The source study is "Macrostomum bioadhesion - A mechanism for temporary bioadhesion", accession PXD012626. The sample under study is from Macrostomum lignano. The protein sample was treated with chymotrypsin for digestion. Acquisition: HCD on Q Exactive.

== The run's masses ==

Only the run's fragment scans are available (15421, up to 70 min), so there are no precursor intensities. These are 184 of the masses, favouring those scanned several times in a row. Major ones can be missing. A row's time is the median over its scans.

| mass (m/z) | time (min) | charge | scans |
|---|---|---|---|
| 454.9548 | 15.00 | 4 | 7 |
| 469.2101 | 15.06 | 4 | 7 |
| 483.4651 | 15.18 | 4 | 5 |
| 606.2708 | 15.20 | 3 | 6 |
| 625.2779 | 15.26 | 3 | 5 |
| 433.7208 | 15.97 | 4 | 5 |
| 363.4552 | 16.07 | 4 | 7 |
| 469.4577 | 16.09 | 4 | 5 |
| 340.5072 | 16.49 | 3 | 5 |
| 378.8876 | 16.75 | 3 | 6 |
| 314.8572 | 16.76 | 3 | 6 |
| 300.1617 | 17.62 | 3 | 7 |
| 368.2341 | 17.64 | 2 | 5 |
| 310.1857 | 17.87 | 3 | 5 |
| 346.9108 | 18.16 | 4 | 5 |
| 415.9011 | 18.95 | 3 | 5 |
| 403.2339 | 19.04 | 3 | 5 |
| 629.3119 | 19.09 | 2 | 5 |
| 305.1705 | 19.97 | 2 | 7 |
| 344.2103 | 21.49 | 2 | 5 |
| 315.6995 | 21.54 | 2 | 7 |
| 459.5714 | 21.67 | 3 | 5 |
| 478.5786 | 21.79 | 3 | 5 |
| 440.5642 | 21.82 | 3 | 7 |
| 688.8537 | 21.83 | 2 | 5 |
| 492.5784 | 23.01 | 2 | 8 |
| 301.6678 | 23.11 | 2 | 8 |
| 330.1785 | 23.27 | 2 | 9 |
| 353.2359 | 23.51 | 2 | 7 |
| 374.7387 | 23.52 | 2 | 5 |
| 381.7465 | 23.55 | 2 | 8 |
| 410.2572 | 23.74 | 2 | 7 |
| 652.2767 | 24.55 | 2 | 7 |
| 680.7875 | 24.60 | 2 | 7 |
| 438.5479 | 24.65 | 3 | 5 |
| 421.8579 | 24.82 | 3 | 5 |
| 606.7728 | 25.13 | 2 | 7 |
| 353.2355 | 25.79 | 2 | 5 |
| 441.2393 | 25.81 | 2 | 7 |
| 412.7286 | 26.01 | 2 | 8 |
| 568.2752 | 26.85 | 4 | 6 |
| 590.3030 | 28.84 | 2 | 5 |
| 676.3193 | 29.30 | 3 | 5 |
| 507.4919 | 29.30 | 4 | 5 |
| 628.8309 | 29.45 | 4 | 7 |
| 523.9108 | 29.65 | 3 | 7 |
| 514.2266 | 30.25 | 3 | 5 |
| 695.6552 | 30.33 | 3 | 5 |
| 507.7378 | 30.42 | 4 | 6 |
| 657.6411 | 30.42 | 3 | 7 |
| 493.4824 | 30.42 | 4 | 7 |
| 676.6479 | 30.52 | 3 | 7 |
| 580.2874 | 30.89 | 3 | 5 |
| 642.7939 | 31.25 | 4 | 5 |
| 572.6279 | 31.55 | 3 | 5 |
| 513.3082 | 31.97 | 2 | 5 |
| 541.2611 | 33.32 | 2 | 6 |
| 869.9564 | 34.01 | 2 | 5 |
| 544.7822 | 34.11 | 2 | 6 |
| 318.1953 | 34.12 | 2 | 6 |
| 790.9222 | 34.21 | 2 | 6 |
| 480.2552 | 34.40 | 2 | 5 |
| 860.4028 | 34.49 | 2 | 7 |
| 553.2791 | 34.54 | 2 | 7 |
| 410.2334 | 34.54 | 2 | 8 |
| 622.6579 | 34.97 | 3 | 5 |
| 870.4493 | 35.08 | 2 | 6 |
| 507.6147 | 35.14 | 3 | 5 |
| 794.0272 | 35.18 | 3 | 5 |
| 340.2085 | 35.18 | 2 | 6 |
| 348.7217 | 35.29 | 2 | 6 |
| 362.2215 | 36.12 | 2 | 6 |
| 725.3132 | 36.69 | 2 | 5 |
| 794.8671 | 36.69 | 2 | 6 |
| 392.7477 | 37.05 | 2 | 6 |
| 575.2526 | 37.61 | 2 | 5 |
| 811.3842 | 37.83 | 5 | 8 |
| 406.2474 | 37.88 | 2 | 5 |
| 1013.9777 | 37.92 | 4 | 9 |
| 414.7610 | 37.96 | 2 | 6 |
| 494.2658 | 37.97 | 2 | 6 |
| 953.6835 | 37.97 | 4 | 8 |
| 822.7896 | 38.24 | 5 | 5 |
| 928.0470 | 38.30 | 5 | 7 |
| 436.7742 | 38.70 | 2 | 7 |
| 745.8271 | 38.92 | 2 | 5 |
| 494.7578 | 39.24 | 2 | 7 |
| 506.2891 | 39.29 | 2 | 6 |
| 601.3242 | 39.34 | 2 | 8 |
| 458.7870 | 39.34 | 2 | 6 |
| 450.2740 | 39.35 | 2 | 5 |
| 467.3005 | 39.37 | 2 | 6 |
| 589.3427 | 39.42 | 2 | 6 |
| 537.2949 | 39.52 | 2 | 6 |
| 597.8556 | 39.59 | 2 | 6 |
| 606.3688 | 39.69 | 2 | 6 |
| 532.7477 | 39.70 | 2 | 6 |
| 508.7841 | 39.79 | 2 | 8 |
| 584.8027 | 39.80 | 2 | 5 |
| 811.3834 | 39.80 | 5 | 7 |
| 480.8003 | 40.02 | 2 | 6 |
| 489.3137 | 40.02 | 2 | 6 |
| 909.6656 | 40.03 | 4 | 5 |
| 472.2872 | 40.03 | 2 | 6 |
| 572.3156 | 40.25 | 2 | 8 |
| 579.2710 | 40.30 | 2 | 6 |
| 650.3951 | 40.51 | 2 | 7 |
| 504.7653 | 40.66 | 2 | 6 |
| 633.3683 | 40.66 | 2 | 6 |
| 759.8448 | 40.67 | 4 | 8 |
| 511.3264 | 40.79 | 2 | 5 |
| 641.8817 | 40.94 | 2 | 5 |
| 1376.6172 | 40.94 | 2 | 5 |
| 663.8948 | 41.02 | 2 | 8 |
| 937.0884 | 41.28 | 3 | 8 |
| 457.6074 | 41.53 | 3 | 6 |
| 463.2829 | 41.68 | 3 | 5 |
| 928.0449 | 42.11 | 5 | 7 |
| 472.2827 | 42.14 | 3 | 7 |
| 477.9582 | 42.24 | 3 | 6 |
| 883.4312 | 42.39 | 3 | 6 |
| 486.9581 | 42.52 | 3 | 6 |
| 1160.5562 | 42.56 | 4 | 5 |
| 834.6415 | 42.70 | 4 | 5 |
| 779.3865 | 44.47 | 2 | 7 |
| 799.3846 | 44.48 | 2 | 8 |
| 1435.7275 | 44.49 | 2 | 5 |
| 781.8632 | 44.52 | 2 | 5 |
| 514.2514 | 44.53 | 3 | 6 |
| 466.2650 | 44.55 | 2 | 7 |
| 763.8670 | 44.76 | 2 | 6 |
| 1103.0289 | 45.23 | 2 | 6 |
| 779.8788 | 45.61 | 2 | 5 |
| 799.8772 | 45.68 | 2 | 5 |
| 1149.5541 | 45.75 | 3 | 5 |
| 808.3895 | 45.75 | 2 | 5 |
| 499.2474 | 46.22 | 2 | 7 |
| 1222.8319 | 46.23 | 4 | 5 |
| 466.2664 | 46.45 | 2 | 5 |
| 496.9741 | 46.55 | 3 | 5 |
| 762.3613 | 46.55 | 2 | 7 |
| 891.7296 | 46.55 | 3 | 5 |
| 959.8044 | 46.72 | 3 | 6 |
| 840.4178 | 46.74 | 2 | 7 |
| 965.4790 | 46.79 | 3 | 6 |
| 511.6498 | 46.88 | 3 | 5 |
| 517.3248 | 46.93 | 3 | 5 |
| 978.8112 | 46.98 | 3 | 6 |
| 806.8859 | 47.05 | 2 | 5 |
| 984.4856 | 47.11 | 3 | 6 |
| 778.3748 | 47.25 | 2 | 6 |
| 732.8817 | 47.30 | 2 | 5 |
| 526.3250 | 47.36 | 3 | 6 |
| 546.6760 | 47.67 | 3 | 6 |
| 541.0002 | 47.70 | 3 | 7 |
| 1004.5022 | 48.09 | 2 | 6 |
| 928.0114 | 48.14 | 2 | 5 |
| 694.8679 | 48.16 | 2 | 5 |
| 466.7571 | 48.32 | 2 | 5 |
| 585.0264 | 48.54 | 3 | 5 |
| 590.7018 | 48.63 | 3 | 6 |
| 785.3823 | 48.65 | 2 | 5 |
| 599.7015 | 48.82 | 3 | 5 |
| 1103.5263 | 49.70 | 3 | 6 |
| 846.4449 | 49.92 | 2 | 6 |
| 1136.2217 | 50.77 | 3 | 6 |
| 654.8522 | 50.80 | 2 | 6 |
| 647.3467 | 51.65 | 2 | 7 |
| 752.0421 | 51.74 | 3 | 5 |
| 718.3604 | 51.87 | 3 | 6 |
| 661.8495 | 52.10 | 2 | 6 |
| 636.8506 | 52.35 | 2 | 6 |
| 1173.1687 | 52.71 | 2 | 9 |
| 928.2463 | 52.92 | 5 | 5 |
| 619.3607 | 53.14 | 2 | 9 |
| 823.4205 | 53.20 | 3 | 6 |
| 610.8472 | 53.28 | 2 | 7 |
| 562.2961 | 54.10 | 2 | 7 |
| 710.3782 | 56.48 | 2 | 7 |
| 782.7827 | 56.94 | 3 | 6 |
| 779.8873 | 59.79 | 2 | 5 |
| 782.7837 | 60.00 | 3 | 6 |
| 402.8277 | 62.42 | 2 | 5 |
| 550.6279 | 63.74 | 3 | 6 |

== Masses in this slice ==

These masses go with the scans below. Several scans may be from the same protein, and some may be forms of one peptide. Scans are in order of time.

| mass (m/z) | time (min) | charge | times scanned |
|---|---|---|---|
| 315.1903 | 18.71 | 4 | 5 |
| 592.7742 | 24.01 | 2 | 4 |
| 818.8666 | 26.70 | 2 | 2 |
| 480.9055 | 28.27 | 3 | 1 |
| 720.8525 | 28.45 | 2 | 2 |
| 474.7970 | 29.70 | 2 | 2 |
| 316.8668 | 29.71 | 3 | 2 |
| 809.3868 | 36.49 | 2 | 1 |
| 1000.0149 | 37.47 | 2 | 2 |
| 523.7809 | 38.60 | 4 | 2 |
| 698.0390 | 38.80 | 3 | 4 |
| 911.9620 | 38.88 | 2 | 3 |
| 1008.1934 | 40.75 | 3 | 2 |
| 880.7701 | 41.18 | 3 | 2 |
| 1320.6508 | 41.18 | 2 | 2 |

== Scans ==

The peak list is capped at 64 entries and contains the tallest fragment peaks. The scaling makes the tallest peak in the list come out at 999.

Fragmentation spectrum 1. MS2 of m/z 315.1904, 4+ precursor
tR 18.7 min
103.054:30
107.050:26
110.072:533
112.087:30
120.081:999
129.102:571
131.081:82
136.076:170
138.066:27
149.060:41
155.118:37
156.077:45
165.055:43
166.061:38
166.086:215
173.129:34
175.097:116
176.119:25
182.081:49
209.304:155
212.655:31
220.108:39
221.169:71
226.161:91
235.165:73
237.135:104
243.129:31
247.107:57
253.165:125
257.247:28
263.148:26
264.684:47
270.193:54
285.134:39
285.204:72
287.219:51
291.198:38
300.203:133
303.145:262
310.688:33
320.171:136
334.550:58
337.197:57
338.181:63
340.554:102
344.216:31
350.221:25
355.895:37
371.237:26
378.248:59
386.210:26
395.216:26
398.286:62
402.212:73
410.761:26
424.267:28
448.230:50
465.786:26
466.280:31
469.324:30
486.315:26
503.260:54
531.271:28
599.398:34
Peak labels: 110.072 = H immonium | 112.087 = R-NH3 immonium | 120.081 = F immonium | 166.086 = y1 | 226.161 = b4-H2O^2 | 235.165 = b4^2 | 237.135 = internal VH | 243.129 = y4-H2O^2 | 253.165 = b2-NH3 | 270.193 = b2 | 285.134 = y2-H2O | 285.204 = internal RK | 303.145 = y2 | 310.688 = precursor-H2O^4 | 320.171 = internal TVH-H2O | 338.181 = internal TVH | 378.248 = b7^2 | 386.210 = y7-H2O^2 | 395.216 = y7^2 | 398.286 = b3 | 402.212 = y3 | 466.280 = internal KTVH | 469.324 = b4 | 503.260 = y4
Candidate peptides:
* IRKASAKTVHF (almost certain)

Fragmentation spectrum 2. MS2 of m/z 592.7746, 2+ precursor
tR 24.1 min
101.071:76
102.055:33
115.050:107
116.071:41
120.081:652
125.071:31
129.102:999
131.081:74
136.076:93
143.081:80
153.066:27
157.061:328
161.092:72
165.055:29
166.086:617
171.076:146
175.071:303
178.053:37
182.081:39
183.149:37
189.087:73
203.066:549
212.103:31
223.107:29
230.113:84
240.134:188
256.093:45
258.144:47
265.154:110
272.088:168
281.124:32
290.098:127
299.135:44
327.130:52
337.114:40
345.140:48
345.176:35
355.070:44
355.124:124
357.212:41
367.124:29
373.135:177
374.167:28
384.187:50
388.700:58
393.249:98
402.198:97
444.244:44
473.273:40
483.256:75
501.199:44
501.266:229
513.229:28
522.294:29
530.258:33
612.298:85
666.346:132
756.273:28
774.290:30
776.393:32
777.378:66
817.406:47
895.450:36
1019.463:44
Peak labels: 101.071 = Q immonium | 102.055 = E immonium | 120.081 = F immonium | 161.092 = internal ST-CO | 166.086 = y1 | 171.076 = internal ST-H2O | 175.071 = a2 | 189.087 = internal ST | 203.066 = b2 | 212.103 = internal TQ-H2O | 230.113 = internal TQ | 240.134 = internal EK-H2O | 258.144 = internal EK | 265.154 = y2 | 272.088 = b3-H2O | 290.098 = b3 | 345.176 = internal SEK | 357.212 = internal EKV | 373.135 = b4-H2O | 374.167 = internal STQG | 388.700 = y7-H2O^2 | 393.249 = y3 | 402.198 = internal GSEK | 444.244 = internal SEKV | 501.199 = b5-H2O | 522.294 = y4 | 666.346 = y6 | 774.290 = b8-H2O | 776.393 = y7-H2O | 777.378 = y7-NH3 | 895.450 = y8 | 1019.463 = b10
Candidate peptides:
* SDSTQGSEKVF (almost certain)

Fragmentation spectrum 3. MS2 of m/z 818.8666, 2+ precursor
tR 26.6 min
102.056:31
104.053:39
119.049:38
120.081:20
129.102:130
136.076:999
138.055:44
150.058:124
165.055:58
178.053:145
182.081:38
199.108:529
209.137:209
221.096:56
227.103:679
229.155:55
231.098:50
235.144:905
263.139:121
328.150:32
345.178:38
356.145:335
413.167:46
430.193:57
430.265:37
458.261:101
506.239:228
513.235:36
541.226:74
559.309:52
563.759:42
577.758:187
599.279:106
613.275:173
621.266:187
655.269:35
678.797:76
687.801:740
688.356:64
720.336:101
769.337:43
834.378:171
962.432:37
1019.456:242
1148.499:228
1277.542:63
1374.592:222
Peak labels: 102.056 = E immonium | 104.053 = M immonium | 136.076 = Y immonium | 150.058 = y1 | 199.108 = internal PE-CO | 221.096 = y2 | 227.103 = internal PE | 235.144 = a2 | 263.139 = b2 | 356.145 = internal PEE | 413.167 = internal PEEG | 506.239 = y4 | 541.226 = internal PEEGQ | 621.266 = y5 | 655.269 = internal PEEGQN | 678.797 = y12-H2O^2 | 687.801 = y12^2 | 720.336 = y6 | 769.337 = y13^2 | 834.378 = y7 | 962.432 = y8 | 1019.456 = y9 | 1148.499 = y10 | 1277.542 = y11 | 1374.592 = y12
Candidate peptides:
* VYPEEGQNVDREAM (almost certain)

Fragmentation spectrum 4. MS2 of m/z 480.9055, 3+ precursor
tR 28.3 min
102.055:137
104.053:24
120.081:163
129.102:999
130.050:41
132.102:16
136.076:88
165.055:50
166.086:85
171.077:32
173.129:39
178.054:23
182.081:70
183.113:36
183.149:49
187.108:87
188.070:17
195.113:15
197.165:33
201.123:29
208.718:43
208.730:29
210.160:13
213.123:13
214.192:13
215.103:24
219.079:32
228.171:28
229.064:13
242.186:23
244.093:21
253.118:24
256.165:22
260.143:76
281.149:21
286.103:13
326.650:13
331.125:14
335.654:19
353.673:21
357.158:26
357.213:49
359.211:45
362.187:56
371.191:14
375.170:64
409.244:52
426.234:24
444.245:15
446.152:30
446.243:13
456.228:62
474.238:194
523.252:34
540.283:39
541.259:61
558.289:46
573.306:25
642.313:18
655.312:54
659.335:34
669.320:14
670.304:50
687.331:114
Peak labels: 102.055 = E immonium | 104.053 = M immonium | 136.076 = Y immonium | 182.081 = y1 | 214.192 = a2 | 242.186 = b2 | 281.149 = y2 | 331.125 = internal SNE | 335.654 = b6-NH3^2 | 357.213 = b3 | 359.211 = internal MKV | 375.170 = internal DMK | 409.244 = y3 | 426.234 = b4-H2O | 444.245 = b4 | 446.152 = internal DSNE | 474.238 = internal VDMK | 540.283 = y4 | 541.259 = b5-NH3 | 558.289 = b5 | 655.312 = y5 | 659.335 = a6 | 669.320 = b6-H2O | 670.304 = b6-NH3 | 687.331 = b6
Candidate peptides:
* KIDSNEVDMKVY (almost certain)

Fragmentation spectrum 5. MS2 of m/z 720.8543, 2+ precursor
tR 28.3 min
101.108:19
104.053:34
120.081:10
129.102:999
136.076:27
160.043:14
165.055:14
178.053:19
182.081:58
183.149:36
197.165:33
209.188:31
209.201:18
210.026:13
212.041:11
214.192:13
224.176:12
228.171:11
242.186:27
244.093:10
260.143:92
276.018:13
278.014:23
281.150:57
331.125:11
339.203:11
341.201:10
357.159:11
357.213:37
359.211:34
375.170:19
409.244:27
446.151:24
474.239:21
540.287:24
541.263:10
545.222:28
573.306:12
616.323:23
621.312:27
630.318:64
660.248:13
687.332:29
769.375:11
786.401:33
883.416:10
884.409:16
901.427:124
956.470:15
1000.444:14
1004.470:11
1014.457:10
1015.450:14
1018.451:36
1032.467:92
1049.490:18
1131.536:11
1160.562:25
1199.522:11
The same neutral mass as scan 4, in a different charge state and at about the same time. Recurring here: scan 4's b2, b3, b6, y1, y2, y3 and y4.
Peak labels: 101.108 = a1 | 104.053 = M immonium | 136.076 = Y immonium | 182.081 = y1 | 214.192 = a2 | 224.176 = b2-H2O | 242.186 = b2 | 281.150 = y2 | 331.125 = internal SNE | 339.203 = b3-H2O | 357.213 = b3 | 359.211 = internal MKV | 375.170 = internal DMK | 409.244 = y3 | 446.151 = internal DSNE | 474.239 = internal VDMK | 540.287 = y4 | 541.263 = b5-NH3 | 621.312 = b11-H2O^2 | 630.318 = b11^2 | 687.332 = b6 | 769.375 = b7-NH3 | 786.401 = b7 | 883.416 = y7 | 901.427 = b8 | 1004.470 = a9 | 1014.457 = b9-H2O | 1032.467 = b9 | 1160.562 = b10 | 1199.522 = y10
Candidate peptides:
* KIDSNEVDMKVY (almost certain)

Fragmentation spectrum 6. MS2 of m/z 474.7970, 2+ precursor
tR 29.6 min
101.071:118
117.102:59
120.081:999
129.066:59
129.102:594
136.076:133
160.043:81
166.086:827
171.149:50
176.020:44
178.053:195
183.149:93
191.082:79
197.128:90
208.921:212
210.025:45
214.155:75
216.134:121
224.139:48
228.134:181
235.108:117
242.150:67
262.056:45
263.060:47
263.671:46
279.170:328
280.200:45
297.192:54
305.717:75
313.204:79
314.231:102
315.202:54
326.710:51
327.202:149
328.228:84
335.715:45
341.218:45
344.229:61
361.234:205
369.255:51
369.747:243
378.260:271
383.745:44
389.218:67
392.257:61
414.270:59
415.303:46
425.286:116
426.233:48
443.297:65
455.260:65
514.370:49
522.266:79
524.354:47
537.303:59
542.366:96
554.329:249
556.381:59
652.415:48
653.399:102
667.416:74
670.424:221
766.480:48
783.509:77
Peak labels: 101.071 = Q immonium | 120.081 = F immonium | 166.086 = y1 | 214.155 = internal QL-CO | 216.134 = b2 | 228.134 = internal VQ | 242.150 = internal QL | 279.170 = y2 | 297.192 = internal SKV-H2O | 315.202 = internal SKV | 326.710 = b6-H2O^2 | 327.202 = b3-NH3 | 335.715 = b6^2 | 341.218 = internal VQL | 344.229 = b3 | 383.745 = b7-NH3^2 | 389.218 = y3-H2O | 392.257 = b7^2 | 414.270 = internal SKVV | 415.303 = a4 | 425.286 = b4-H2O | 443.297 = b4 | 514.370 = a5 | 524.354 = b5-H2O | 542.366 = b5 | 652.415 = b6-H2O | 653.399 = b6-NH3 | 670.424 = b6 | 766.480 = b7-NH3 | 783.509 = b7
Candidate peptides:
* KSKVVQLF (almost certain)

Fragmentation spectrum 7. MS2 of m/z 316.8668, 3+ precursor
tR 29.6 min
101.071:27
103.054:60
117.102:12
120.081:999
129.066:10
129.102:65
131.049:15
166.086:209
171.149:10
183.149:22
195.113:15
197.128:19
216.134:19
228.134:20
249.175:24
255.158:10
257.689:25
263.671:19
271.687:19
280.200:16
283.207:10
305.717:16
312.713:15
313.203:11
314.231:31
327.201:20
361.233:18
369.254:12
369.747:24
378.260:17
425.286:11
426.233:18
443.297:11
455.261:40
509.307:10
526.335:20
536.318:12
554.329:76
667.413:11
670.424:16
Same neutral mass as scan 6, at another charge and at about the same time. Shared peaks include scan 6's b2, b4, b6 and y1.
Peak labels: 101.071 = Q immonium | 120.081 = F immonium | 166.086 = y1 | 216.134 = b2 | 228.134 = internal VQ | 271.687 = b5^2 | 327.201 = b3-NH3 | 425.286 = b4-H2O | 443.297 = b4 | 670.424 = b6
Candidate peptides:
* KSKVVQLF (almost certain)

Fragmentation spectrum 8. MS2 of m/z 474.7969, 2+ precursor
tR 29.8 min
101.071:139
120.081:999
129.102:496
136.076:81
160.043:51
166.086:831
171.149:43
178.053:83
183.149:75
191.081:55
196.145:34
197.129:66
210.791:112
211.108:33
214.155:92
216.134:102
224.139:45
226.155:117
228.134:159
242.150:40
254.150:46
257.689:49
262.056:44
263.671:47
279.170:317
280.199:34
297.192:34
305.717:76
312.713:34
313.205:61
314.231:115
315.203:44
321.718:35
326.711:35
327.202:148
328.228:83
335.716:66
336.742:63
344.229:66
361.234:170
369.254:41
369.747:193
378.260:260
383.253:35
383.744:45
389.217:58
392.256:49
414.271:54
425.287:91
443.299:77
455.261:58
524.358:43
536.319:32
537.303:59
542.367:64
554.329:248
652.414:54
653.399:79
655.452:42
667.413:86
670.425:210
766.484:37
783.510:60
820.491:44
Same precursor as scan 6 and at about the same time. Shared peaks include that scan's b4, b5, b6, b6^2, b7, b7^2, y1 and y2.
Peak labels: 101.071 = Q immonium | 120.081 = F immonium | 166.086 = y1 | 214.155 = internal QL-CO | 216.134 = b2 | 228.134 = internal VQ | 242.150 = internal QL | 279.170 = y2 | 297.192 = internal SKV-H2O | 315.203 = internal SKV | 326.711 = b6-H2O^2 | 327.202 = b3-NH3 | 335.716 = b6^2 | 344.229 = b3 | 383.253 = b7-H2O^2 | 383.744 = b7-NH3^2 | 389.217 = y3-H2O | 392.256 = b7^2 | 414.271 = internal SKVV | 425.287 = b4-H2O | 443.299 = b4 | 524.358 = b5-H2O | 542.367 = b5 | 652.414 = b6-H2O | 653.399 = b6-NH3 | 670.425 = b6 | 766.484 = b7-NH3 | 783.510 = b7 | 820.491 = y7
Candidate peptides:
* KSKVVQLF (almost certain)

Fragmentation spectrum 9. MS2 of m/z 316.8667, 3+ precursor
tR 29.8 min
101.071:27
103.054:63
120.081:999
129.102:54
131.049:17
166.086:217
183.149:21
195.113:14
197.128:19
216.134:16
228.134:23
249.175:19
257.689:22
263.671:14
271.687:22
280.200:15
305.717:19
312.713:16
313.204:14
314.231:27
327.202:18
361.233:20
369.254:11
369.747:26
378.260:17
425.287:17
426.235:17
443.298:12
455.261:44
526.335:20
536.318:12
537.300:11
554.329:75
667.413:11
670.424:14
The same precursor as scan 7 and at about the same time. The peaks in common include scan 7's b2, b4, b5^2, b6 and y1.
Peak labels: 101.071 = Q immonium | 120.081 = F immonium | 166.086 = y1 | 216.134 = b2 | 228.134 = internal VQ | 271.687 = b5^2 | 327.202 = b3-NH3 | 425.287 = b4-H2O | 443.298 = b4 | 670.424 = b6
Candidate peptides:
* KSKVVQLF (almost certain)

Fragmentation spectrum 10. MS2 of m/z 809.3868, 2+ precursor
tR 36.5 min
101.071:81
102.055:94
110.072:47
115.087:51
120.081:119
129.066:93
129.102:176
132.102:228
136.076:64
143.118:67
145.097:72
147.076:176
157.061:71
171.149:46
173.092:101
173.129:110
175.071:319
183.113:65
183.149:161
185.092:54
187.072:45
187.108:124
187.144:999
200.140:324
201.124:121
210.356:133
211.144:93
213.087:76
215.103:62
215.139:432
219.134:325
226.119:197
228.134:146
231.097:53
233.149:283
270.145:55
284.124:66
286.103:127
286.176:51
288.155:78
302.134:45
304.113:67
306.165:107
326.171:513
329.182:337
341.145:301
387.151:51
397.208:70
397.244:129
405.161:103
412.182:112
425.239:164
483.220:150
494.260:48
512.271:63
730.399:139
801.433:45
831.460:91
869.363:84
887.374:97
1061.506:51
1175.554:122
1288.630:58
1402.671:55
Peak labels: 101.071 = Q immonium | 102.055 = E immonium | 132.102 = y1 | 147.076 = a2 | 157.061 = b2-H2O | 175.071 = b2 | 201.124 = y2-H2O | 219.134 = y2 | 284.124 = internal DVS-H2O | 286.103 = b3-H2O | 288.155 = y3-H2O | 302.134 = internal DVS | 304.113 = b3 | 306.165 = y3 | 326.171 = internal PID | 341.145 = internal PQD | 387.151 = b4-H2O | 397.208 = internal APID | 405.161 = b4 | 412.182 = internal PQDA | 425.239 = internal PIDV | 483.220 = internal PQDAA | 512.271 = internal PIDVS | 730.399 = y7 | 801.433 = y8 | 869.363 = b9-H2O | 887.374 = b9
Candidate peptides:
* SSETPQDAAPIDVSSL with an M+1 precursor (almost certain)

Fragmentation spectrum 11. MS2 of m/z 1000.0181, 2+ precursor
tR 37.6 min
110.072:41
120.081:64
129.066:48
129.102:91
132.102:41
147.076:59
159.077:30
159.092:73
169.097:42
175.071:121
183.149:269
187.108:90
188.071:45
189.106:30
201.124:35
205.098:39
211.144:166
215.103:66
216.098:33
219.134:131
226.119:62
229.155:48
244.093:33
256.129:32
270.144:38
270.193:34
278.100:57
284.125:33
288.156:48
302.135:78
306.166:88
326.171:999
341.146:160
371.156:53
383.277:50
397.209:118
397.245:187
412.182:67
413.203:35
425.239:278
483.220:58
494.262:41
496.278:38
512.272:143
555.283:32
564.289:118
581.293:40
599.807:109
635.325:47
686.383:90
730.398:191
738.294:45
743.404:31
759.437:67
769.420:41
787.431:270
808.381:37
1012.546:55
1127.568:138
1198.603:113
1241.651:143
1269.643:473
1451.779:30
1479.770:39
Peak labels: 132.102 = y1 | 201.124 = y2-H2O | 219.134 = y2 | 270.193 = b2 | 284.125 = internal DVS-H2O | 288.156 = y3-H2O | 302.135 = internal DVS | 306.166 = y3 | 326.171 = internal PID | 341.146 = internal PQD | 383.277 = b3 | 397.209 = internal APID | 412.182 = internal PQDA | 425.239 = internal PIDV | 483.220 = internal PQDAA | 512.272 = internal PIDVS | 555.283 = b10-H2O^2 | 564.289 = b10^2 | 599.807 = b11^2 | 635.325 = b12^2 | 686.383 = b6 | 730.398 = y7 | 759.437 = a7 | 769.420 = b7-H2O | 787.431 = b7 | 1012.546 = b9 | 1127.568 = b10 | 1198.603 = b11 | 1241.651 = a12 | 1269.643 = b12 | 1451.779 = a14 | 1479.770 = b14
Candidate peptides:
* RLLSSETPQDAAPIDVSSL (almost certain)

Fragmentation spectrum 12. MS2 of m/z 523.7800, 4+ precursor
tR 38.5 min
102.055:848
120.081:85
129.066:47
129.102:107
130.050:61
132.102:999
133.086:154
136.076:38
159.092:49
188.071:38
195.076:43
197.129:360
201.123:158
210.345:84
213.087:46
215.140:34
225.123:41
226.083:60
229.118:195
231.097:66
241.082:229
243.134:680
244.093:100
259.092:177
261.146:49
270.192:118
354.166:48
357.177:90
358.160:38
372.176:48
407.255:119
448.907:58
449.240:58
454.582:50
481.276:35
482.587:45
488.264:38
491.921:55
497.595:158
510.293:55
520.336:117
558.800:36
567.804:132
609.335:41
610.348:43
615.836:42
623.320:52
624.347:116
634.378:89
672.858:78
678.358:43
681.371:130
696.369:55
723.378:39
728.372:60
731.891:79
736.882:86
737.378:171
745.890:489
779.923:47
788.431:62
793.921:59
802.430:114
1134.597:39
Peak labels: 102.055 = E immonium | 132.102 = y1 | 201.123 = internal DL-CO | 229.118 = internal DL | 231.097 = internal EE-CO | 241.082 = internal EE-H2O | 243.134 = y2-H2O | 244.093 = internal QD | 259.092 = internal EE | 261.146 = y2 | 270.192 = b2 | 357.177 = internal QDL | 358.160 = internal VEE | 372.176 = y3-H2O | 407.255 = b3 | 454.582 = b11^3 | 497.595 = b12^3 | 510.293 = b8^2 | 520.336 = b4 | 558.800 = b9-H2O^2 | 567.804 = b9^2 | 615.836 = b10-NH3^2 | 624.347 = b10^2 | 634.378 = b5 | 672.858 = b11-NH3^2 | 681.371 = b11^2 | 736.882 = b12-H2O^2 | 737.378 = b12-NH3^2 | 745.890 = b12^2 | 793.921 = b13-NH3^2 | 802.430 = b13^2 | 1134.597 = b9
Candidate peptides:
* RLHLNKEQDLNEIVEEL (almost certain)

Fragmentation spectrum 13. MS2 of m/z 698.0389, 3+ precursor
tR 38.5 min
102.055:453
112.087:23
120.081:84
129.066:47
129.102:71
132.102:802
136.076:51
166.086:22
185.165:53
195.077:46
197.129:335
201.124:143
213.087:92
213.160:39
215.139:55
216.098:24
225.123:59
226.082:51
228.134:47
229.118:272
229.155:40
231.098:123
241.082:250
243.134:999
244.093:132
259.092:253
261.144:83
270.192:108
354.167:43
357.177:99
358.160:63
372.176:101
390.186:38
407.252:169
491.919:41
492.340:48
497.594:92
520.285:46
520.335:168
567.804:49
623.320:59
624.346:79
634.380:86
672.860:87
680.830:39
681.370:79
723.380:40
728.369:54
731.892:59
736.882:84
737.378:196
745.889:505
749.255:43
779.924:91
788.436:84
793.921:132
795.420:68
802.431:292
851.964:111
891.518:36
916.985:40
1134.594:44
The same neutral mass as scan 12, at another charge and at about the same time. Shared peaks include scan 12's b9, b9^2, b10^2, b11^2, b12^2, b13^2, y1 and y2.
Peak labels: 102.055 = E immonium | 112.087 = R-NH3 immonium | 132.102 = y1 | 185.165 = internal IV-CO | 201.124 = internal DL-CO | 213.160 = internal IV | 216.098 = internal QD-CO | 228.134 = internal LN | 229.118 = internal DL | 231.098 = internal EE-CO | 241.082 = internal EE-H2O | 243.134 = y2-H2O | 244.093 = internal QD | 259.092 = internal EE | 261.144 = y2 | 270.192 = b2 | 357.177 = internal QDL | 358.160 = internal VEE | 372.176 = y3-H2O | 390.186 = y3 | 407.252 = b3 | 492.340 = a4 | 520.335 = b4 | 567.804 = b9^2 | 624.346 = b10^2 | 634.380 = b5 | 672.860 = b11-NH3^2 | 681.370 = b11^2 | 736.882 = b12-H2O^2 | 737.378 = b12-NH3^2 | 745.889 = b12^2 | 793.921 = b13-NH3^2 | 802.431 = b13^2 | 851.964 = b14^2 | 891.518 = b7 | 1134.594 = b9
Candidate peptides:
* RLHLNKEQDLNEIVEEL (almost certain)

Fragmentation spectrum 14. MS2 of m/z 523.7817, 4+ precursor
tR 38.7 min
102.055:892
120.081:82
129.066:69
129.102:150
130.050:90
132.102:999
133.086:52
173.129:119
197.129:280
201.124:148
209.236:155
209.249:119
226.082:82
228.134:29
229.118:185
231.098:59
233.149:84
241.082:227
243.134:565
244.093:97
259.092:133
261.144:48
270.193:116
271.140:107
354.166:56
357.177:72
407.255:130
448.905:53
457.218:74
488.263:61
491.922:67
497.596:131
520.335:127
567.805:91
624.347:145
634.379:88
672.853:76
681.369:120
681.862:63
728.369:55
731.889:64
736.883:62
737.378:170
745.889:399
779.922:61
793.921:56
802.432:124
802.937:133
The same neutral mass as scan 13, in a different charge state and at about the same time. The peaks in common include scan 13's b5, b9^2, b10^2, b11^2, b12^2, b13^2, y1 and y2.
Peak labels: 102.055 = E immonium | 132.102 = y1 | 201.124 = internal DL-CO | 228.134 = internal LN | 229.118 = internal DL | 231.098 = internal EE-CO | 241.082 = internal EE-H2O | 243.134 = y2-H2O | 244.093 = internal QD | 259.092 = internal EE | 261.144 = y2 | 270.193 = b2 | 357.177 = internal QDL | 407.255 = b3 | 497.596 = b12^3 | 520.335 = b4 | 567.805 = b9^2 | 624.347 = b10^2 | 634.379 = b5 | 672.853 = b11-NH3^2 | 681.369 = b11^2 | 736.883 = b12-H2O^2 | 737.378 = b12-NH3^2 | 745.889 = b12^2 | 793.921 = b13-NH3^2 | 802.432 = b13^2 | 802.937 = b13^2 13C
Candidate peptides:
* RLHLNKEQDLNEIVEEL (almost certain)

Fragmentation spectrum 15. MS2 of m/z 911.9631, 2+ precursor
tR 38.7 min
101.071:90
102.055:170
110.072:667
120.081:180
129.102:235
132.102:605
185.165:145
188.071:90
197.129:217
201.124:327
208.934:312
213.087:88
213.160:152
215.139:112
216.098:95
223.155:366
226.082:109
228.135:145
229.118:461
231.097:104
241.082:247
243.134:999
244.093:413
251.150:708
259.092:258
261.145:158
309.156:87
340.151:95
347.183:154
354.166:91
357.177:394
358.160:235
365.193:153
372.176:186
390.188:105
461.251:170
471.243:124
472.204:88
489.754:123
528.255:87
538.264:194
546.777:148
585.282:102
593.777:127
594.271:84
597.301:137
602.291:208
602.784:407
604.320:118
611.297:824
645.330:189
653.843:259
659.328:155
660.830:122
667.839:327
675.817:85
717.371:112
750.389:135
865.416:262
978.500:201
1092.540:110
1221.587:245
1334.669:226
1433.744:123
Relative to scan 12, this peptide measures about 269.18 Da lighter. Shared peaks include that scan's y1 and y2. Moved by the same mass, divided by the ion's charge: that scan's b4 to 251.150 (b2 here), b5 to 365.193 (b3 here), b9 to 865.416 (b7 here), b10^2 to 489.754 (b8^2 here), b11^2 to 546.777 (b9^2 here).
Peak labels: 101.071 = Q immonium | 102.055 = E immonium | 110.072 = H immonium | 132.102 = y1 | 185.165 = internal IV-CO | 201.124 = internal DL-CO | 213.160 = internal IV | 216.098 = internal QD-CO | 223.155 = a2 | 228.135 = internal LN | 229.118 = internal DL | 231.097 = internal EE-CO | 241.082 = internal EE-H2O | 243.134 = y2-H2O | 244.093 = internal QD | 251.150 = b2 | 259.092 = internal EE | 261.145 = y2 | 340.151 = internal VEE-H2O | 347.183 = b3-H2O | 357.177 = internal QDL | 358.160 = internal VEE | 365.193 = b3 | 372.176 = y3-H2O | 390.188 = y3 | 471.243 = y4-H2O | 472.204 = internal DLNE | 489.754 = b8^2 | 538.264 = b9-NH3^2 | 546.777 = b9^2 | 602.291 = b10-H2O^2 | 602.784 = b10-NH3^2 | 604.320 = b5-H2O | 611.297 = b10^2 | 659.328 = b11-NH3^2 | 667.839 = b11^2 | 717.371 = b12^2 | 750.389 = b6 | 865.416 = b7 | 978.500 = b8 | 1092.540 = b9 | 1221.587 = b10 | 1334.669 = b11 | 1433.744 = b12
Candidate peptides:
* HLNKEQDLNEIVEEL (almost certain)

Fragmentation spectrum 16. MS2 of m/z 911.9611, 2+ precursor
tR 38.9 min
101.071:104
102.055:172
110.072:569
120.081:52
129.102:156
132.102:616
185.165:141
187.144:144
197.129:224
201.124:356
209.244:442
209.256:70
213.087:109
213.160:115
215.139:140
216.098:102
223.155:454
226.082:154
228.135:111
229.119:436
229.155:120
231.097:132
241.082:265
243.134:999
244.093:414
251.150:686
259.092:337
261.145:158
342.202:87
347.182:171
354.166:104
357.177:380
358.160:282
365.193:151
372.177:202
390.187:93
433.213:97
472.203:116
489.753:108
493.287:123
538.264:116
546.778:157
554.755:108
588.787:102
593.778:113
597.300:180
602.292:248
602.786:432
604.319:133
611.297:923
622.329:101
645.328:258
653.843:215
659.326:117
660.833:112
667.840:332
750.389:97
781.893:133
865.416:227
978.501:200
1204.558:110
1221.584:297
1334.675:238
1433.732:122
Same precursor as scan 15 and at about the same time. Recurring here: that scan's b10, b10^2, b11, b11^2, b12, y1, y2 and y3.
Peak labels: 101.071 = Q immonium | 102.055 = E immonium | 110.072 = H immonium | 132.102 = y1 | 185.165 = internal IV-CO | 201.124 = internal DL-CO | 213.160 = internal IV | 216.098 = internal QD-CO | 223.155 = a2 | 228.135 = internal LN | 229.119 = internal DL | 231.097 = internal EE-CO | 241.082 = internal EE-H2O | 243.134 = y2-H2O | 244.093 = internal QD | 251.150 = b2 | 259.092 = internal EE | 261.145 = y2 | 342.202 = internal EIV | 347.182 = b3-H2O | 357.177 = internal QDL | 358.160 = internal VEE | 365.193 = b3 | 372.177 = y3-H2O | 390.187 = y3 | 433.213 = b7^2 | 472.203 = internal DLNE | 489.753 = b8^2 | 493.287 = b4 | 538.264 = b9-NH3^2 | 546.778 = b9^2 | 602.292 = b10-H2O^2 | 602.786 = b10-NH3^2 | 604.319 = b5-H2O | 611.297 = b10^2 | 622.329 = b5 | 659.326 = b11-NH3^2 | 667.840 = b11^2 | 750.389 = b6 | 781.893 = b13^2 | 865.416 = b7 | 978.501 = b8 | 1204.558 = b10-NH3 | 1221.584 = b10 | 1334.675 = b11 | 1433.732 = b12
Candidate peptides:
* HLNKEQDLNEIVEEL (almost certain)

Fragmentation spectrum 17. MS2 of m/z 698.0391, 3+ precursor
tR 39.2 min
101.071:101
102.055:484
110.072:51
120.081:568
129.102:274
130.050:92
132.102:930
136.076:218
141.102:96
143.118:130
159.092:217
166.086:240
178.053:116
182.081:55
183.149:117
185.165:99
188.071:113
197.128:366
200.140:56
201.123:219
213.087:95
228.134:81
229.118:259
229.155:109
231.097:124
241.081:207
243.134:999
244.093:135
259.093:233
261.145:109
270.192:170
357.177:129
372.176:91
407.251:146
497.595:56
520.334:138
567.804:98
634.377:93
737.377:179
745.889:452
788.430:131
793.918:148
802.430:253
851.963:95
The same precursor as scan 13. Recurring here: that scan's b4, b5, b9^2, b12^2, b13^2, b14^2, y1 and y2.
Peak labels: 101.071 = Q immonium | 102.055 = E immonium | 110.072 = H immonium | 132.102 = y1 | 200.140 = internal LN-CO | 201.123 = internal DL-CO | 228.134 = internal LN | 229.118 = internal DL | 231.097 = internal EE-CO | 241.081 = internal EE-H2O | 243.134 = y2-H2O | 244.093 = internal QD | 259.093 = internal EE | 261.145 = y2 | 270.192 = b2 | 357.177 = internal QDL | 372.176 = y3-H2O | 407.251 = b3 | 520.334 = b4 | 567.804 = b9^2 | 634.377 = b5 | 737.377 = b12-NH3^2 | 745.889 = b12^2 | 793.918 = b13-NH3^2 | 802.430 = b13^2 | 851.963 = b14^2
Candidate peptides:
* RLHLNKEQDLNEIVEEL (almost certain)

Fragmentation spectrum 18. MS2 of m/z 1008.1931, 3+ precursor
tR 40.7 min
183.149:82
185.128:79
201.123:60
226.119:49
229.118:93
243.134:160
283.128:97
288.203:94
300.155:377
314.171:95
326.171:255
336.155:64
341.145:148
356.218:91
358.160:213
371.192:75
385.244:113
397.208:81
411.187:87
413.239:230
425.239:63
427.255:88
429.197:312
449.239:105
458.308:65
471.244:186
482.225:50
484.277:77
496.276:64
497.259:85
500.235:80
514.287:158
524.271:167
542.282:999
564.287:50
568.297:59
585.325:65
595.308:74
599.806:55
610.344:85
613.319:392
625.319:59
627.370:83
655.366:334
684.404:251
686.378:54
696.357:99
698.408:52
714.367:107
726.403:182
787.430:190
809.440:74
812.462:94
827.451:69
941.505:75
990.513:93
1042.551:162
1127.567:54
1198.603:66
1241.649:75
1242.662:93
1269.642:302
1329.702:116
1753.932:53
Against scan 11, the neutral mass is about 1023.54 Da heavier. Recurring here: scan 11's b6, b7, b10, b10^2, b11, b11^2 and b12. Moved by the same mass: that scan's y2 to 1242.662 (y11 here), y3 to 1329.702 (y12 here), y7 to 1753.932 (y16 here).
Peak labels: 288.203 = y2 | 300.155 = internal EGI | 326.171 = internal PID | 341.145 = internal PQD | 397.208 = internal APID | 425.239 = internal PIDV | 458.308 = y4 | 564.287 = b10^2 | 599.806 = b11^2 | 613.319 = y11-NH3^2 | 684.404 = y6 | 686.378 = b6 | 787.430 = b7 | 812.462 = y7 | 941.505 = y8 | 1042.551 = y9 | 1127.567 = b10 | 1198.603 = b11 | 1241.649 = a12 | 1242.662 = y11 | 1269.642 = b12 | 1329.702 = y12 | 1753.932 = y16
Candidate peptides:
* RLLSSETPQDAAPIDVSSLTEQPEGIRL (highly likely)

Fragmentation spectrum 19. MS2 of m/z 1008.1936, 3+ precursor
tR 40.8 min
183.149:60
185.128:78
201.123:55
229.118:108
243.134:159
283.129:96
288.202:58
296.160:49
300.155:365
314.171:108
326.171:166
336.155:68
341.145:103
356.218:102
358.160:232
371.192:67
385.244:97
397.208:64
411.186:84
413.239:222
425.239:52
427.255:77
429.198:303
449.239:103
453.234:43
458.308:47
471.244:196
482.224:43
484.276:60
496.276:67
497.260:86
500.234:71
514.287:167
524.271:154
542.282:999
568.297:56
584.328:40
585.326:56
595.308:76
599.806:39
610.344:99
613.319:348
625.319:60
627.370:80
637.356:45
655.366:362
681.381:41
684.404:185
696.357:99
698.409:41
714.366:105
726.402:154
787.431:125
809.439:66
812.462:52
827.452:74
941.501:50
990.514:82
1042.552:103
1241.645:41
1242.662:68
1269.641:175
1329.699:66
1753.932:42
Same precursor as scan 18 and at about the same time. Recurring here: that scan's y4, y6, y7, y8, y9, y11, y12 and y16.
Peak labels: 288.202 = y2 | 458.308 = y4 | 599.806 = b11^2 | 613.319 = y11-NH3^2 | 684.404 = y6 | 787.431 = b7 | 812.462 = y7 | 941.501 = y8 | 1042.552 = y9 | 1241.645 = a12 | 1242.662 = y11 | 1269.641 = b12 | 1329.699 = y12 | 1753.932 = y16
Candidate peptides:
* RLLSSETPQDAAPIDVSSLTEQPEGIRL (highly likely)

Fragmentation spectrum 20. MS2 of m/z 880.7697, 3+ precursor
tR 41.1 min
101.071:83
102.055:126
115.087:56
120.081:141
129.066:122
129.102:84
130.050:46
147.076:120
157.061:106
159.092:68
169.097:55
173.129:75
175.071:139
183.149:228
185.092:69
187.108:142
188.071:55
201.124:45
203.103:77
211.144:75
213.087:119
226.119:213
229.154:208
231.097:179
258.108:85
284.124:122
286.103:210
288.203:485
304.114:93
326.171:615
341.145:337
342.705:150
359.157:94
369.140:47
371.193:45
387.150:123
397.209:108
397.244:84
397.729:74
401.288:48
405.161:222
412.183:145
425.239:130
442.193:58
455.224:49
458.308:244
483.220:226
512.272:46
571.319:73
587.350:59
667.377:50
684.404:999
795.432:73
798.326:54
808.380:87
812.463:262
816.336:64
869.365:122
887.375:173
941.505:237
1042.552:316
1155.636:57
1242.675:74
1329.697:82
Compared with scan 18, the neutral mass is about 382.27 Da lighter. Recurring here: that scan's y2, y4, y6, y7, y8, y9, y11 and y12. Shifted by that mass: scan 18's b6 to 304.114 (b3 here), b7 to 405.161 (b4 here), b11 to 816.336 (b8 here), b12 to 887.375 (b9 here).
Peak labels: 101.071 = Q immonium | 102.055 = E immonium | 147.076 = a2 | 157.061 = b2-H2O | 169.097 = internal AP | 173.129 = internal SL-CO | 175.071 = b2 | 183.149 = internal PI-CO | 187.108 = internal VS | 201.124 = internal SL | 203.103 = internal ET-CO | 211.144 = internal PI | 213.087 = internal ET-H2O | 226.119 = internal PQ | 231.097 = internal ET | 258.108 = internal EQ | 284.124 = internal PEG | 286.103 = b3-H2O | 288.203 = y2 | 304.114 = b3 | 326.171 = internal PID | 341.145 = internal PQD | 342.705 = y6^2 | 359.157 = internal TEQ | 387.150 = b4-H2O | 397.209 = internal APID | 397.729 = y7-H2O^2 | 401.288 = y3 | 405.161 = b4 | 412.183 = internal PQDA | 425.239 = internal PIDV | 442.193 = internal TPQD | 458.308 = y4 | 483.220 = internal PQDAA | 512.272 = internal PIDVS | 587.350 = y5 | 667.377 = y6-NH3 | 684.404 = y6 | 795.432 = y7-NH3 | 798.326 = b8-H2O | 812.463 = y7 | 816.336 = b8 | 869.365 = b9-H2O | 887.375 = b9 | 941.505 = y8 | 1042.552 = y9 | 1155.636 = y10 | 1242.675 = y11 | 1329.697 = y12
Candidate peptides:
* SSETPQDAAPIDVSSLTEQPEGIRL (almost certain)

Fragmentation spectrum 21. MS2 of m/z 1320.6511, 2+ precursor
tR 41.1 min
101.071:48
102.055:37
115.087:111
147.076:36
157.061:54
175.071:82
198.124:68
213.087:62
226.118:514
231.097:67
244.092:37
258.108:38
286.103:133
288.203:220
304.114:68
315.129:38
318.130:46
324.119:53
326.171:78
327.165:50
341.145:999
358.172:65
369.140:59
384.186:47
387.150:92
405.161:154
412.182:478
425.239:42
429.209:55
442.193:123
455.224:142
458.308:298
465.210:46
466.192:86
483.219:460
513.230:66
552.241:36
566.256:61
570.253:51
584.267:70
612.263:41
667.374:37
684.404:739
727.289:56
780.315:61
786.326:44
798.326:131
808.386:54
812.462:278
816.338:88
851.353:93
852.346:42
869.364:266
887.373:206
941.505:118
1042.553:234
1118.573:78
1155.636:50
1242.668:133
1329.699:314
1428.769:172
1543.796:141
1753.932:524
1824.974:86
The same neutral mass as scan 20, in a different charge state and at about the same time. Shared peaks include that scan's y4, y6, y7, y8, y9, y10, y11 and y12.
Peak labels: 101.071 = Q immonium | 102.055 = E immonium | 147.076 = a2 | 157.061 = b2-H2O | 175.071 = b2 | 198.124 = internal PQ-CO | 213.087 = internal ET-H2O | 226.118 = internal PQ | 231.097 = internal ET | 244.092 = internal QD | 258.108 = internal EQ | 286.103 = b3-H2O | 288.203 = y2 | 304.114 = b3 | 315.129 = internal QDA | 318.130 = internal SET | 326.171 = internal PID | 327.165 = internal TPQ | 341.145 = internal PQD | 387.150 = b4-H2O | 405.161 = b4 | 412.182 = internal PQDA | 425.239 = internal PIDV | 442.193 = internal TPQD | 458.308 = y4 | 483.219 = internal PQDAA | 612.263 = b6-H2O | 667.374 = y6-NH3 | 684.404 = y6 | 727.289 = b7-H2O | 798.326 = b8-H2O | 812.462 = y7 | 816.338 = b8 | 869.364 = b9-H2O | 887.373 = b9 | 941.505 = y8 | 1042.553 = y9 | 1118.573 = y21^2 | 1155.636 = y10 | 1242.668 = y11 | 1329.699 = y12 | 1428.769 = y13 | 1543.796 = y14 | 1753.932 = y16 | 1824.974 = y17
Candidate peptides:
* SSETPQDAAPIDVSSLTEQPEGIRL (almost certain)

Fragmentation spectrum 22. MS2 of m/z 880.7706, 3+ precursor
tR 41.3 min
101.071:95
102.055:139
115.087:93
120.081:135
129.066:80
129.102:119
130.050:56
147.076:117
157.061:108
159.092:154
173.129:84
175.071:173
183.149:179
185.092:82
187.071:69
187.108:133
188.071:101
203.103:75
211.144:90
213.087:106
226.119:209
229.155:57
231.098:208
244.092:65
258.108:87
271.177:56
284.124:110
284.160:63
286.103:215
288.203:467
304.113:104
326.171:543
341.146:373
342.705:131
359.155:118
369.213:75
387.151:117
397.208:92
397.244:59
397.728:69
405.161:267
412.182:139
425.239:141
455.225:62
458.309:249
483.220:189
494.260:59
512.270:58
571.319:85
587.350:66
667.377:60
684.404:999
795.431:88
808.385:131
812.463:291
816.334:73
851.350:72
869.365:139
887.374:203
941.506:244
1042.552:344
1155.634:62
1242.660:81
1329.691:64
Same neutral mass as scan 21, in a different charge state and at about the same time. Recurring here: scan 21's y4, y6, y7, y8, y9, y10, y11 and y12.
Peak labels: 101.071 = Q immonium | 102.055 = E immonium | 147.076 = a2 | 157.061 = b2-H2O | 175.071 = b2 | 183.149 = internal PI-CO | 187.071 = internal DA | 187.108 = internal VS | 203.103 = internal ET-CO | 211.144 = internal PI | 213.087 = internal ET-H2O | 226.119 = internal PQ | 231.098 = internal ET | 244.092 = internal QD | 258.108 = internal EQ | 271.177 = y2-NH3 | 284.124 = internal PEG | 286.103 = b3-H2O | 288.203 = y2 | 304.113 = b3 | 326.171 = internal PID | 341.146 = internal PQD | 342.705 = y6^2 | 359.155 = internal TEQ | 387.151 = b4-H2O | 397.208 = internal APID | 397.728 = y7-H2O^2 | 405.161 = b4 | 412.182 = internal PQDA | 425.239 = internal PIDV | 458.309 = y4 | 483.220 = internal PQDAA | 512.270 = internal PIDVS | 587.350 = y5 | 667.377 = y6-NH3 | 684.404 = y6 | 795.431 = y7-NH3 | 812.463 = y7 | 816.334 = b8 | 869.365 = b9-H2O | 887.374 = b9 | 941.506 = y8 | 1042.552 = y9 | 1155.634 = y10 | 1242.660 = y11 | 1329.691 = y12
Candidate peptides:
* SSETPQDAAPIDVSSLTEQPEGIRL (almost certain)

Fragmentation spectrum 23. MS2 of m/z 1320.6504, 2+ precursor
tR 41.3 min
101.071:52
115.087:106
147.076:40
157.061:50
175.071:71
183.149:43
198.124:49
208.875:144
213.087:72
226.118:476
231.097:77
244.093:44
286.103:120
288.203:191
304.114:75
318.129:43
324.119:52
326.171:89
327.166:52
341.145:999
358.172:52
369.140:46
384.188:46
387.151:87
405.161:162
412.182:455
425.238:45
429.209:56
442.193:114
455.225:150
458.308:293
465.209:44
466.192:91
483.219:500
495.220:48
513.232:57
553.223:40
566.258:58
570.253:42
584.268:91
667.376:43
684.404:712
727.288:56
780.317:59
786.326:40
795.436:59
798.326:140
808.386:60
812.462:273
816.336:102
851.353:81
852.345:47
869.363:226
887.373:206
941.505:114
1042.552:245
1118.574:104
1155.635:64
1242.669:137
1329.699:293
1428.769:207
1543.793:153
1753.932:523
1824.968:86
Same neutral mass as scan 20, in a different charge state and at about the same time. The peaks in common include that scan's y4, y6, y7, y8, y9, y10, y11 and y12.
Peak labels: 101.071 = Q immonium | 147.076 = a2 | 157.061 = b2-H2O | 175.071 = b2 | 198.124 = internal PQ-CO | 213.087 = internal ET-H2O | 226.118 = internal PQ | 231.097 = internal ET | 244.093 = internal QD | 286.103 = b3-H2O | 288.203 = y2 | 304.114 = b3 | 318.129 = internal SET | 326.171 = internal PID | 327.166 = internal TPQ | 341.145 = internal PQD | 387.151 = b4-H2O | 405.161 = b4 | 412.182 = internal PQDA | 425.238 = internal PIDV | 442.193 = internal TPQD | 458.308 = y4 | 483.219 = internal PQDAA | 667.376 = y6-NH3 | 684.404 = y6 | 727.288 = b7-H2O | 795.436 = y7-NH3 | 798.326 = b8-H2O | 812.462 = y7 | 816.336 = b8 | 869.363 = b9-H2O | 887.373 = b9 | 941.505 = y8 | 1042.552 = y9 | 1118.574 = y21^2 | 1155.635 = y10 | 1242.669 = y11 | 1329.699 = y12 | 1428.769 = y13 | 1543.793 = y14 | 1753.932 = y16 | 1824.968 = y17
Candidate peptides:
* SSETPQDAAPIDVSSLTEQPEGIRL (almost certain)

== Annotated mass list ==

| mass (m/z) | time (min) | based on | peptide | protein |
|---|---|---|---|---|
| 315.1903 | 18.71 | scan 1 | IRKASAKTVHF | Vitellogenin domain-containing protein (A0A1I8JCU4) |
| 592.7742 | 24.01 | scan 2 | SDSTQGSEKVF | Vitellogenin domain-containing protein (A0A1I8JCU4) |
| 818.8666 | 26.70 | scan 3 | VYPEEGQNVDREAM | Vitellogenin domain-containing protein (A0A1I8JCU4) |
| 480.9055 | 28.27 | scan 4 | KIDSNEVDMKVY | Vitellogenin domain-containing protein (A0A1I8JCU4) |
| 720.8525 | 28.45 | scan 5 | KIDSNEVDMKVY | Vitellogenin domain-containing protein (A0A1I8JCU4) |
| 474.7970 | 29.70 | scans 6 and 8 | KSKVVQLF | Vitellogenin domain-containing protein (A0A1I8JCU4) |
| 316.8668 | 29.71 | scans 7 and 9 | KSKVVQLF | Vitellogenin domain-containing protein (A0A1I8JCU4) |
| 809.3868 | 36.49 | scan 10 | SSETPQDAAPIDVSSL with an M+1 precursor | Vitellogenin domain-containing protein (A0A1I8JCU4) |
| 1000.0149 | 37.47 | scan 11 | RLLSSETPQDAAPIDVSSL | Vitellogenin domain-containing protein (A0A1I8JCU4) |
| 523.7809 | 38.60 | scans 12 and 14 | RLHLNKEQDLNEIVEEL | Vitellogenin domain-containing protein (A0A1I8JCU4) |
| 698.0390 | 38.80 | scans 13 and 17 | RLHLNKEQDLNEIVEEL | Vitellogenin domain-containing protein (A0A1I8JCU4) |
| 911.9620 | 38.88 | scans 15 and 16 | HLNKEQDLNEIVEEL | Vitellogenin domain-containing protein (A0A1I8JCU4) |
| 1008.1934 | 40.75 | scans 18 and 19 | RLLSSETPQDAAPIDVSSLTEQPEGIRL | Vitellogenin domain-containing protein (A0A1I8JCU4) |
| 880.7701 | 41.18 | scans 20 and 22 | SSETPQDAAPIDVSSLTEQPEGIRL | Vitellogenin domain-containing protein (A0A1I8JCU4) |
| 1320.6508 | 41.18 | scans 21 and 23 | SSETPQDAAPIDVSSLTEQPEGIRL | Vitellogenin domain-containing protein (A0A1I8JCU4) |

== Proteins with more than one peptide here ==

- Scans 1, 2, 3, 4, 5, 6, 7, 8, 9, 10, 11, 12, 13, 14, 15, 16, 17, 18, 19, 20, 21, 22 and 23: 11 peptides of Vitellogenin domain-containing protein (A0A1I8JCU4). These scans cover residues 276-286, 291-301, 307-356, 361-372 and 380-396 of its 2081 residues.